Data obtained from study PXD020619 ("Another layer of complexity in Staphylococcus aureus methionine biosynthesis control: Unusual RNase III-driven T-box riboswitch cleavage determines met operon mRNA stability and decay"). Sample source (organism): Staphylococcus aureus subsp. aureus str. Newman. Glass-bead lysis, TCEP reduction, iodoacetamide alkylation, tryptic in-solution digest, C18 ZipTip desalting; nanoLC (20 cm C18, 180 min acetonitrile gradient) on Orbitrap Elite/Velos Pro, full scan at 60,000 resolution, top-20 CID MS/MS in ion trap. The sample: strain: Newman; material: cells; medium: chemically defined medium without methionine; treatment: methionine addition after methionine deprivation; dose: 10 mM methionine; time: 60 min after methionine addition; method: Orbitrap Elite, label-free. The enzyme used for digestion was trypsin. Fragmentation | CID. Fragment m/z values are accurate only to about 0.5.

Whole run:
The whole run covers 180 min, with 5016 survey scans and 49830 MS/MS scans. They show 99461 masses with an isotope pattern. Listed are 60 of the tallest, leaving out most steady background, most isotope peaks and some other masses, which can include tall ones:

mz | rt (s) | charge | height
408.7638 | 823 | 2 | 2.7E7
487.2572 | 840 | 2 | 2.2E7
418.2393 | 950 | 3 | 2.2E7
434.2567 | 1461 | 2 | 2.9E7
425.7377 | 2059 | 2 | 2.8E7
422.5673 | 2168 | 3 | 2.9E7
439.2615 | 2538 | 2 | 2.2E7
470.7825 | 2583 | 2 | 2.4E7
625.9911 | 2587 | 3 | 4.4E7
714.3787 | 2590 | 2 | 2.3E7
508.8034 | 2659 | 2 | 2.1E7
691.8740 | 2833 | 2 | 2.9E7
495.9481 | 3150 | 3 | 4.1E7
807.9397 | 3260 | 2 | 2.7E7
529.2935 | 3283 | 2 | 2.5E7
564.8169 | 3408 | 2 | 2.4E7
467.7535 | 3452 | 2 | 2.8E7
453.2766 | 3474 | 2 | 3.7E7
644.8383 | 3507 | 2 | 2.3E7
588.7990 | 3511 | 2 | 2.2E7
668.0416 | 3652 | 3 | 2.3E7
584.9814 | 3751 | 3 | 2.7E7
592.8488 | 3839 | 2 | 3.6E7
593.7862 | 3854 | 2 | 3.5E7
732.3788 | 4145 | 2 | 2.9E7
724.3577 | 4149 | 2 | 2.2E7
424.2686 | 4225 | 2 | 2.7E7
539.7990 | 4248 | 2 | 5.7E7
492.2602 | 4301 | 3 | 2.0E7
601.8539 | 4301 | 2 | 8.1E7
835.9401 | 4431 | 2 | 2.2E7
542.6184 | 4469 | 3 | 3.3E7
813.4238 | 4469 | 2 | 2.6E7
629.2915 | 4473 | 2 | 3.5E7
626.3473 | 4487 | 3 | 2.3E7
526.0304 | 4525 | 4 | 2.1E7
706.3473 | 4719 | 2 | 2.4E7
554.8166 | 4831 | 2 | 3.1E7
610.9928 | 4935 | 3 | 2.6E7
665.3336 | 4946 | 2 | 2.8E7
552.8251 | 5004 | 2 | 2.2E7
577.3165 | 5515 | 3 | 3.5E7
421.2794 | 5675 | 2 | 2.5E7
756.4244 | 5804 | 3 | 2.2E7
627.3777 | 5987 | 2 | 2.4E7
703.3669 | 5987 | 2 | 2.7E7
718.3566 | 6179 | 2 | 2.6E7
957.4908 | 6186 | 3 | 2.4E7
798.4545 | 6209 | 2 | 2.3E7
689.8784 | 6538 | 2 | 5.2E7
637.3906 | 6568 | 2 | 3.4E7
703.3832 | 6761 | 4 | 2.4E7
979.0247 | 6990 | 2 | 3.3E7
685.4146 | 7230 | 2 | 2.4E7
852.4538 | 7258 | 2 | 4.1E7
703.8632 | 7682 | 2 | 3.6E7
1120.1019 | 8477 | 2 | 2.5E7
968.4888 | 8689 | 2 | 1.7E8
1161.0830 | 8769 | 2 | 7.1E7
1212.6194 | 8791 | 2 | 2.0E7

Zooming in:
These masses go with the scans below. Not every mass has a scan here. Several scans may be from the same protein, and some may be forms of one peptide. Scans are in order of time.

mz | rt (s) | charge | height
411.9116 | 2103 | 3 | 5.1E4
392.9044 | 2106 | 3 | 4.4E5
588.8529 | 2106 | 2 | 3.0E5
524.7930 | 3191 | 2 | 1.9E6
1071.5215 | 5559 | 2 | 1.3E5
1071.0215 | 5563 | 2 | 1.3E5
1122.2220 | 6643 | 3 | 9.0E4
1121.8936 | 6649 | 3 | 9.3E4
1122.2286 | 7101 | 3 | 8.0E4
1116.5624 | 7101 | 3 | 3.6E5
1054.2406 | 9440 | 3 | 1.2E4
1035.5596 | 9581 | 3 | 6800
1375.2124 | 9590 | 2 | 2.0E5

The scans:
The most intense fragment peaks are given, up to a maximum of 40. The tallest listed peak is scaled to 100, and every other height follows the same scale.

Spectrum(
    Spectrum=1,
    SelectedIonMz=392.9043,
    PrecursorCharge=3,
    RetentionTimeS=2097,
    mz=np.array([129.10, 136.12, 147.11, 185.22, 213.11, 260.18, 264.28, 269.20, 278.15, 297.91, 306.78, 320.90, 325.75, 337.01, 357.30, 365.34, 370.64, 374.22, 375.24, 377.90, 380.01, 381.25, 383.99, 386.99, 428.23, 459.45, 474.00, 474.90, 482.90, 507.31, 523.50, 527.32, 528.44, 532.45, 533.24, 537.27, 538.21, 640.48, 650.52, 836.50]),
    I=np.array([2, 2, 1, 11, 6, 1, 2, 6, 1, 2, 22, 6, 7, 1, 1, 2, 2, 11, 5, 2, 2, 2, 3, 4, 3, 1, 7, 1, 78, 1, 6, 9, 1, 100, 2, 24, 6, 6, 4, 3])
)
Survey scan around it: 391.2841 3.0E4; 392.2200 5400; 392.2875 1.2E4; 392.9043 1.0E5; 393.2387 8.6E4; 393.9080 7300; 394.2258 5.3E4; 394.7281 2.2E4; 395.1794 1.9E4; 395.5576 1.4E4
Ranked matches:
1. LVKGELYNIK, 99%
Assignments:
129.10	y(1)-H2O+
136.12	immonium Y
185.22	a(2)+
213.11	b(2)+
269.20	y(4)++
320.90	b(6)++
325.75	y(5)++
374.22	y(3)+
386.99	prec-H2O+++
482.90	y(8)++
523.50	y(9)-H2O++
527.32	b(5)+
528.44	b(5)+ iso1
532.45	y(9)++
537.27	y(4)+
538.21	y(4)+ iso1
640.48	b(6)+
650.52	y(5)+
836.50	y(7)+

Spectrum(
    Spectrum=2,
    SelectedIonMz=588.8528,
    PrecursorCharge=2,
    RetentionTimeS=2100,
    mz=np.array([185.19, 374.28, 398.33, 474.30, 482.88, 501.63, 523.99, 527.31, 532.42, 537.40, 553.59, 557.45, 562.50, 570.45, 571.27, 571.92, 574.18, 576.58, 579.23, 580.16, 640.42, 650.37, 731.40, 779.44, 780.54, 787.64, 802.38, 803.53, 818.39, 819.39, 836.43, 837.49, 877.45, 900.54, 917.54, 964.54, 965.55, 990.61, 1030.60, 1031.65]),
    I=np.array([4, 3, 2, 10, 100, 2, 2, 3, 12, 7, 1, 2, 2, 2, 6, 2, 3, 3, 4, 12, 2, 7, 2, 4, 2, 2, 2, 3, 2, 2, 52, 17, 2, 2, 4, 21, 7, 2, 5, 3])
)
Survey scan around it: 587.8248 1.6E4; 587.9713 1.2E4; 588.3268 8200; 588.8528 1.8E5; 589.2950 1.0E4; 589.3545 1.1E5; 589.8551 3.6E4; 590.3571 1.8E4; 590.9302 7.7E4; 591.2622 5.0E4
The same neutral mass as scan 1, at another charge and at about the same time. Shared peaks include that scan's b(5)+, b(6)+, y(3)+, y(4)+, y(5)+, y(7)+, y(8)++ and y(9)++.
Ranked matches:
1. LVKGELYNIK, 99%
Assignments:
185.19	a(2)+
374.28	y(3)+
398.33	b(4)+
482.88	y(8)++
527.31	b(5)+
532.42	y(9)++
537.40	y(4)+
580.16	prec-H2O++
640.42	b(6)+
650.37	y(5)+
779.44	y(6)+
780.54	y(6)+ iso1
803.53	b(7)+
836.43	y(7)+
837.49	y(7)+ iso1
900.54	b(8)-NH3+
917.54	b(8)+
964.54	y(8)+
965.55	y(8)+ iso1
1030.60	b(9)+
1031.65	b(9)+ iso1

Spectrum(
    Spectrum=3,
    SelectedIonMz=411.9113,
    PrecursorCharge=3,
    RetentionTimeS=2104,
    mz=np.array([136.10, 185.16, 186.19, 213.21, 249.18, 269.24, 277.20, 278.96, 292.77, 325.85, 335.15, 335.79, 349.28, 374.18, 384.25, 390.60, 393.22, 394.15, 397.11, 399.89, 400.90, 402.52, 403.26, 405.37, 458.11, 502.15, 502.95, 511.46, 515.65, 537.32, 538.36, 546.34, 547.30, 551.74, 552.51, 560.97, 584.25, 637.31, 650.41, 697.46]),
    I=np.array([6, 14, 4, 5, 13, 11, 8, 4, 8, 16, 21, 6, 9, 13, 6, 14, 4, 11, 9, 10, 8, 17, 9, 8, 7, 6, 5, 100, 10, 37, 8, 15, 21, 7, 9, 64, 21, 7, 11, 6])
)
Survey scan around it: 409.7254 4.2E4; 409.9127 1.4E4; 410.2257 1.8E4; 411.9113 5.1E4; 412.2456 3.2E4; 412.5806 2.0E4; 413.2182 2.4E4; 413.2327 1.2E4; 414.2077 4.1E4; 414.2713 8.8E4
Against scan 1, this peptide measures about 57.02 Da heavier. Recurring here: that scan's b(2)+, y(3)+, y(4)+, y(4)++, y(5)+ and y(5)++. Moved by the same mass, divided by the ion's charge: that scan's b(5)+ to 584.25, b(6)+ to 697.46, b(6)++ to 349.28, y(8)++ to 511.46, y(9)++ to 560.97.
Ranked matches:
1. LVK[Carbamidomethyl]GELYNIK, 55%
2. LVKGE[Carbamidomethyl]LYNIK, 20%
The doubt is over which residue is modified.
Assignments, assuming the first:
136.10	immonium Y
185.16	a(2)+
213.21	b(2)+
269.24	y(4)++
292.77	b(5)++
325.85	y(5)++
349.28	b(6)++
374.18	y(3)+
390.60	y(6)++
511.46	y(8)++
537.32	y(4)+
538.36	y(4)+ iso1
560.97	y(9)++
584.25	b(5)+
650.41	y(5)+
697.46	b(6)+

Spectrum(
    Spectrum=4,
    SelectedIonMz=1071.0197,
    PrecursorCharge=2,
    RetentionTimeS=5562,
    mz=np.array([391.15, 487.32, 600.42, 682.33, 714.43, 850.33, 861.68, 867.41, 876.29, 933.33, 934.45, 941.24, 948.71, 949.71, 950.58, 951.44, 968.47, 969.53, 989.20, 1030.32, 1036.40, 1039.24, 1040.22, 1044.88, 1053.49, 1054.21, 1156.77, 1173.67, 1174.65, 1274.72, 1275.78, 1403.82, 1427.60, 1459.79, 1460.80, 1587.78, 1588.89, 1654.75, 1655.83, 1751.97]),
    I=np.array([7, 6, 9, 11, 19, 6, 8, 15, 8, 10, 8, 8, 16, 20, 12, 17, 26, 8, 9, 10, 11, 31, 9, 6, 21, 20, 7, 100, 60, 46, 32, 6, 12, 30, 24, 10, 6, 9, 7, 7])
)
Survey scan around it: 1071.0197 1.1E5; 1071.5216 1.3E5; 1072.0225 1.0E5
Ranked matches:
1. NEM[Oxidation]YQGQTPQSFNINLLK, 99%
Assignments:
391.15	b(3)+
487.32	y(4)+
600.42	y(5)+
682.33	b(5)+
714.43	y(6)+
850.33	b(7)-NH3+
861.68	y(7)+
867.41	b(7)+
876.29	y(15)++
948.71	y(8)+
949.71	y(16)++
951.44	b(8)-NH3+
968.47	b(8)+
969.53	b(8)+ iso1
1156.77	y(10)-NH3+
1173.67	y(10)+
1174.65	y(10)+ iso1
1274.72	y(11)+
1275.78	y(11)+ iso1
1427.60	b(12)+
1459.79	y(13)+
1460.80	y(13)+ iso1
1587.78	y(14)+
1588.89	y(14)+ iso1
1654.75	b(14)+
1655.83	b(14)+ iso1

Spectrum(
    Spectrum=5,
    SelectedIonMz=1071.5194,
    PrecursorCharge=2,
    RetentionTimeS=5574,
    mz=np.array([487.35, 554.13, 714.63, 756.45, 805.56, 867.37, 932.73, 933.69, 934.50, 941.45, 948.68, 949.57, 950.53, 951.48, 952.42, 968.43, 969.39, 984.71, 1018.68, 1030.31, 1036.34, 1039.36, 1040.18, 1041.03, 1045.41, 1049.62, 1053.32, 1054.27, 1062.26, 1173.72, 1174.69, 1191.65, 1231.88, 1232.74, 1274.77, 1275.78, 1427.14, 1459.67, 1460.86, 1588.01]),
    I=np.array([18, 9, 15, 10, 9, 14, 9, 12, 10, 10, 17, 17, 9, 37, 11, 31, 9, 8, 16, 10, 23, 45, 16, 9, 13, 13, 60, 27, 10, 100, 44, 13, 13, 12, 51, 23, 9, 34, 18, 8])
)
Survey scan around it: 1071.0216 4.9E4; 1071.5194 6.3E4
Ranked matches:
1. NEM[Oxidation]YQGQTPQSFNINLLK selected as M+1, 90%
Assignments:
487.35	y(4)+
554.13	b(4)+
714.63	y(6)+
867.37	b(7)+
948.68	y(8)+
949.57	y(16)++
951.48	b(8)-NH3+
952.42	b(8)-NH3+ iso1
968.43	b(8)+
969.39	b(8)+ iso1
1062.26	prec-H2O++
1173.72	y(10)+
1174.69	y(10)+ iso1
1274.77	y(11)+
1275.78	y(11)+ iso1
1459.67	y(13)+
1460.86	y(13)+ iso1
1588.01	y(14)+

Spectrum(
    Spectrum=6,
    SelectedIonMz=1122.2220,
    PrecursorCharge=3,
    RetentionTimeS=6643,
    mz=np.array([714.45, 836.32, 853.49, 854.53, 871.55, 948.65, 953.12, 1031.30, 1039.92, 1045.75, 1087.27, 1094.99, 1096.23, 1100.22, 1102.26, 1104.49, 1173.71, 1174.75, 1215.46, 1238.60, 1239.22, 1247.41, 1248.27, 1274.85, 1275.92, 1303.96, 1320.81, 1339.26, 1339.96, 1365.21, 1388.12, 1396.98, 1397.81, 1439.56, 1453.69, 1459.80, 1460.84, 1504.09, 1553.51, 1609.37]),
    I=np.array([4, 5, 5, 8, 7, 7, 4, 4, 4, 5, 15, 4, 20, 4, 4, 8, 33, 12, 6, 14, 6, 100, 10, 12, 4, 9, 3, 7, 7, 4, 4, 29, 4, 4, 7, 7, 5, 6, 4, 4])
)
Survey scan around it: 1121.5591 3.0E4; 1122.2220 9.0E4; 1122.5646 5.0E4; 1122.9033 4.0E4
Against scan 4, the neutral mass is about 1223.62 Da heavier. The peaks in common include scan 4's y(6)+, y(8)+, y(10)+, y(11)+ and y(13)+.
Ranked matches:
1. DDQTIDAIPVRNEM[Oxidation]YQGQTPQSFNINLLK, 98%
Assignments:
714.45	y(6)+
854.53	b(8)-H2O+
948.65	y(8)+
1096.23	b(19)++
1173.71	y(10)+
1174.75	y(10)+ iso1
1238.60	y(21)-H2O++ or y(21)-NH3++
1247.41	y(21)++
1274.85	y(11)+
1275.92	y(11)+ iso1
1303.96	y(22)++
1320.81	b(12)-H2O+
1339.26	y(23)++
1396.98	y(24)++
1459.80	y(13)+
1460.84	y(13)+ iso1
1504.09	y(26)++
1553.51	b(27)++

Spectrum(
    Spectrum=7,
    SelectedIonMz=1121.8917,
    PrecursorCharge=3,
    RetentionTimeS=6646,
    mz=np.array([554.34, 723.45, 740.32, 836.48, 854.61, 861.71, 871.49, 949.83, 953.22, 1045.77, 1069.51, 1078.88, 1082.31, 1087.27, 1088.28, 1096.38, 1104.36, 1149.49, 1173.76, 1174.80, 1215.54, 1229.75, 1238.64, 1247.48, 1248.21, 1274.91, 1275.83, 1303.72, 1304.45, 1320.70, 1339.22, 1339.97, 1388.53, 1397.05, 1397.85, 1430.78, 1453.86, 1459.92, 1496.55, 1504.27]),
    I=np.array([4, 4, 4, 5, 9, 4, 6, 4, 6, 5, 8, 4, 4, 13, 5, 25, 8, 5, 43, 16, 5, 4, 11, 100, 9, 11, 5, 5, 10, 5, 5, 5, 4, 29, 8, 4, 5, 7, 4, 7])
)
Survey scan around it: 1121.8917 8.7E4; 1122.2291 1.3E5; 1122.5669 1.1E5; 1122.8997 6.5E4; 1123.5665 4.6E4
Relative to scan 4, the neutral mass is about 1222.63 Da heavier. The peaks in common include scan 4's y(7)+, y(10)+, y(11)+, y(13)+ and y(16)++.
Ranked matches:
1. DNQTIDAIPVRNEM[Oxidation]YQGQTPQSFNINLLK, 90%
Assignments:
554.34	b(5)-H2O+
740.32	b(7)-H2O+
854.61	b(8)-NH3+
861.71	y(7)+
871.49	b(8)+
949.83	y(16)++
953.22	b(16)++
1087.27	b(19)-H2O++
1096.38	b(19)++
1149.49	y(19)++
1173.76	y(10)+
1174.80	y(10)+ iso1
1247.48	y(21)++
1274.91	y(11)+
1275.83	y(11)+ iso1
1303.72	y(22)++
1320.70	b(12)-NH3+
1339.22	y(23)++
1397.05	y(24)++
1459.92	y(13)+
1496.55	b(26)++

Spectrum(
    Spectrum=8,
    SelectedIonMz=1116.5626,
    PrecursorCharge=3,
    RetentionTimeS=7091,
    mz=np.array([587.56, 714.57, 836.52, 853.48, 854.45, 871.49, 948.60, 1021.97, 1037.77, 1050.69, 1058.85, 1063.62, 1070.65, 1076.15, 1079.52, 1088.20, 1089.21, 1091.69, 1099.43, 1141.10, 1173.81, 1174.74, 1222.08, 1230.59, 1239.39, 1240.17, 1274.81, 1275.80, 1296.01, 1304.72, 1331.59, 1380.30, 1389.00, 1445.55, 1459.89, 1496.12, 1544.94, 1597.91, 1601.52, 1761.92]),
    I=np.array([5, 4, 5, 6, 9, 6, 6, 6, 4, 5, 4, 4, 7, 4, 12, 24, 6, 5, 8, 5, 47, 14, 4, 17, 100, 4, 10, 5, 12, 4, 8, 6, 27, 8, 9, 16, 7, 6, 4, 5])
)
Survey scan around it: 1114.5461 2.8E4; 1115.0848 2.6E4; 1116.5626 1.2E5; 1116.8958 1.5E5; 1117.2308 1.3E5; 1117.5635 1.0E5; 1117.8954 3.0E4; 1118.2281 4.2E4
Compared with scan 7, the neutral mass is about 15.99 Da lighter. Recurring here: scan 7's b(8)+, y(10)+, y(11)+ and y(13)+. Shifted by that mass, divided by the ion's charge: that scan's b(19)++ to 1088.20, y(19)++ to 1141.10, y(21)++ to 1239.39, y(22)++ to 1296.01, y(23)++ to 1331.59.
Ranked matches:
1. DNQTIDAIPVRNEMYQGQTPQSFNINLLK, 99%
Assignments:
587.56	y(10)++
714.57	y(6)+
853.48	b(8)-H2O+
854.45	b(8)-NH3+
871.49	b(8)+
948.60	y(8)+
1037.77	b(18)++
1050.69	b(10)-NH3+
1088.20	b(19)++
1141.10	y(19)++
1173.81	y(10)+
1174.74	y(10)+ iso1
1230.59	y(21)-H2O++ or y(21)-NH3++
1239.39	y(21)++
1274.81	y(11)+
1275.80	y(11)+ iso1
1296.01	y(22)++
1331.59	y(23)++
1389.00	y(24)++
1445.55	y(25)++
1459.89	y(13)+
1496.12	y(26)++
1544.94	b(27)++
1597.91	b(14)+
1601.52	b(28)++

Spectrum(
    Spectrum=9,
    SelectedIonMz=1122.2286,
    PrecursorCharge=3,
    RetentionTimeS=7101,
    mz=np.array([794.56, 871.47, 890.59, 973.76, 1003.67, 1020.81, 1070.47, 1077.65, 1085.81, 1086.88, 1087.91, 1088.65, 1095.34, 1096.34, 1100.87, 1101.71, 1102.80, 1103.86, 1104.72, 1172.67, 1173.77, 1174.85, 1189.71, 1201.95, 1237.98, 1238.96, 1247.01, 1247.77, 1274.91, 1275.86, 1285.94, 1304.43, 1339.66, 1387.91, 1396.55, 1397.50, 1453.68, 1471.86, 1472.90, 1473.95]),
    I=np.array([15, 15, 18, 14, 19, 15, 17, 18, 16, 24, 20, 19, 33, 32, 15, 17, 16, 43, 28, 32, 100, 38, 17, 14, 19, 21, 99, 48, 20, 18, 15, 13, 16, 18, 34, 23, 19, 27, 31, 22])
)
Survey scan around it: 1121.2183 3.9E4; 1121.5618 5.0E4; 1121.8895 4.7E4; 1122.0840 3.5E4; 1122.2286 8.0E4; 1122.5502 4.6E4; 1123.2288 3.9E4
Ranked matches:
1. DNQTIDAIPVRNEM[Oxidation]YQGQTPQSFNINLLK selected as M+1, 80%
2. DDQTIDAIPVRNEM[Oxidation]YQGQTPQSFNINLLK, 10%
The evidence is split between these peptides.
Assignments, assuming the first:
794.56	y(14)++
871.47	b(8)+
1173.77	y(10)+
1174.85	y(10)+ iso1
1247.01	y(21)++
1274.91	y(11)+
1275.86	y(11)+ iso1
1339.66	y(23)++
1396.55	y(24)++
1453.68	y(25)++

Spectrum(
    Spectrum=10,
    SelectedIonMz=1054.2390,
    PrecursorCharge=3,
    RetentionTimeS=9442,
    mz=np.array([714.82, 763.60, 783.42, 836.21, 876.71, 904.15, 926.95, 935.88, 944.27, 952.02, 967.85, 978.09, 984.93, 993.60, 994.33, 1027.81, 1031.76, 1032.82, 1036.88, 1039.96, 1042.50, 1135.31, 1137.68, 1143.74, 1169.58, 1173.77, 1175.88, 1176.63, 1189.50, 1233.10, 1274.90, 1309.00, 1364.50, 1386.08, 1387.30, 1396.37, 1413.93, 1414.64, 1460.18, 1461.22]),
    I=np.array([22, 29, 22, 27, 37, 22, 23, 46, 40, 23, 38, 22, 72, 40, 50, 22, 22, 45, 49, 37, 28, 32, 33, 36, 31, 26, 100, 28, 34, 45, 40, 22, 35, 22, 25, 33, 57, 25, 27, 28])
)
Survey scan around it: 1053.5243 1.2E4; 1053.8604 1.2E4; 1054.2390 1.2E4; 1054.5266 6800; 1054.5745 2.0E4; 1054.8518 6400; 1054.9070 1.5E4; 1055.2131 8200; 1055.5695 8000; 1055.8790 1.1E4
Ranked matches:
1. [Carbamidomethyl]-IIKENIQAALEYGAVDTVIDAIDTIVTSK, 30%
Assignments:
763.60	y(7)+
836.21	b(15)++
876.71	y(8)+
944.27	b(17)++
967.85	b(8)+
993.60	b(18)++
1175.88	y(11)+
1274.90	y(12)+
1364.50	b(25)++
1413.93	b(26)++

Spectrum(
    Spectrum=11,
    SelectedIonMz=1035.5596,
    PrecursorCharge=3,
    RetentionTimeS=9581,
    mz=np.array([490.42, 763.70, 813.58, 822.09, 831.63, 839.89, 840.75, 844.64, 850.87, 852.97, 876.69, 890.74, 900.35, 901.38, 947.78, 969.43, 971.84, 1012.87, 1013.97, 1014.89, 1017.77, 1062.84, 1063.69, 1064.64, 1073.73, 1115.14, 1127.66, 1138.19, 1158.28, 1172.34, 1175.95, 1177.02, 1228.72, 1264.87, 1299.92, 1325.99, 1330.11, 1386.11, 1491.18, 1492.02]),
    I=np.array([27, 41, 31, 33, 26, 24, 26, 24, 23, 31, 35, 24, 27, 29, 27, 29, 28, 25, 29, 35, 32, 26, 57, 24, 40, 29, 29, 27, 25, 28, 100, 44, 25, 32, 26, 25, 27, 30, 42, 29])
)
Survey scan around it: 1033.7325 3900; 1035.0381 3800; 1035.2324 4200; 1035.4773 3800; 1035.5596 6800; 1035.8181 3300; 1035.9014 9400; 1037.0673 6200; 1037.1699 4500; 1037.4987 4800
Ranked matches:
1. IIKEN[Deamidated]IQAALEYGAVDTVIDAIDTIVTSK, 45%
2. IIKENIQ[Deamidated]AALEYGAVDTVIDAIDTIVTSK, 25%
The doubt is over which residue is modified.
Assignments, assuming the first:
763.70	y(7)+
840.75	b(7)+
850.87	y(17)-H2O++
876.69	y(8)+
947.78	y(9)+
1062.84	y(10)+
1115.14	b(21)++
1175.95	y(11)+
1177.02	y(11)+ iso1
1386.11	b(26)++
1491.18	y(14)+
1492.02	y(14)+ iso1

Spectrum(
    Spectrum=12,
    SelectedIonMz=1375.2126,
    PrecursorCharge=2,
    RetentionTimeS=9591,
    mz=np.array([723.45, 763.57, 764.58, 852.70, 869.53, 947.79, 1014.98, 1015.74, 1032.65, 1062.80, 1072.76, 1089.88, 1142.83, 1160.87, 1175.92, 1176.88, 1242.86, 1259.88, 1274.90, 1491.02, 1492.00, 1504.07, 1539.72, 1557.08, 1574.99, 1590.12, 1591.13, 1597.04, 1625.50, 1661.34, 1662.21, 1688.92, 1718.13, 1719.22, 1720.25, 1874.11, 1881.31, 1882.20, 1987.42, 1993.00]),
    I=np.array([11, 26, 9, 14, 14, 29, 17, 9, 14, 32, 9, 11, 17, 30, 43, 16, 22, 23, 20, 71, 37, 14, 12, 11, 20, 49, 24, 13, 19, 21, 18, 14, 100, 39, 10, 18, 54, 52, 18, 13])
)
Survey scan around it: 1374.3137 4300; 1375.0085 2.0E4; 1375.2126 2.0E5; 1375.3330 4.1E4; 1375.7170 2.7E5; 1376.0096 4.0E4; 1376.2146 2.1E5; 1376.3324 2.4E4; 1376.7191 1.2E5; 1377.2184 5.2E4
Ranked matches:
1. ENIQAALEYGAVDTVIDAIDTIVTSK, 90%
Assignments:
763.57	y(7)+
764.58	y(7)+ iso1
852.70	b(8)-NH3+
869.53	b(8)+
947.79	y(9)+
1032.65	b(9)+
1062.80	y(10)+
1072.76	b(10)-NH3+
1089.88	b(10)+
1142.83	b(11)-H2O+
1160.87	b(11)+
1175.92	y(11)+
1176.88	y(11)+ iso1
1242.86	b(12)-NH3+
1259.88	b(12)+
1274.90	y(12)+
1491.02	y(14)+
1492.00	y(14)+ iso1
1557.08	b(15)-H2O+
1574.99	b(15)+
1590.12	y(15)+
1591.13	y(15)+ iso1
1718.13	y(17)+
1719.22	y(17)+ iso1
1874.11	b(18)+
1881.31	y(18)+
1882.20	y(18)+ iso1

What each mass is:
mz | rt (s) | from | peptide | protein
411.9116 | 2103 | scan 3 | LVK[Carbamidomethyl]GELYNIK (uncertain) | tarI1, if the peptide is right
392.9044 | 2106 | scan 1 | LVKGELYNIK | tarI1
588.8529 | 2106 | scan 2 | LVKGELYNIK | tarI1
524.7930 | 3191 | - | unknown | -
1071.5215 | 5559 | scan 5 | NEM[Oxidation]YQGQTPQSFNINLLK selected as M+1 | tarI1
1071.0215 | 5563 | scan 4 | NEM[Oxidation]YQGQTPQSFNINLLK | tarI1
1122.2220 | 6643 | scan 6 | DDQTIDAIPVRNEM[Oxidation]YQGQTPQSFNINLLK | tarI1 (or a close relative)
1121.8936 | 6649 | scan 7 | DNQTIDAIPVRNEM[Oxidation]YQGQTPQSFNINLLK | tarI1
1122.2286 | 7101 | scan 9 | DNQTIDAIPVRNEM[Oxidation]YQGQTPQSFNINLLK selected as M+1 (uncertain) | tarI1, if the peptide is right
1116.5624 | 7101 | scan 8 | DNQTIDAIPVRNEMYQGQTPQSFNINLLK | tarI1
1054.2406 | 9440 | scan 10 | [Carbamidomethyl]-IIKENIQAALEYGAVDTVIDAIDTIVTSK (only a guess) | tarI1, if the peptide is right
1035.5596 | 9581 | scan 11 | IIKEN[Deamidated]IQAALEYGAVDTVIDAIDTIVTSK (only a guess) | tarI1, if the peptide is right
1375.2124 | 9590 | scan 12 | ENIQAALEYGAVDTVIDAIDTIVTSK | tarI1

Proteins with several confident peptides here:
- Scans 1, 2, 4, 5, 6, 7, 8 and 12: 5 peptides of Ribitol-5-phosphate cytidylyltransferase 1 (tarI1, Q99WW8). These scans cover residues 124-178 and 208-217 of its 238 residues. 1 of the peptides could also come from a close relative. Scans 3, 9, 10 and 11 may belong here too.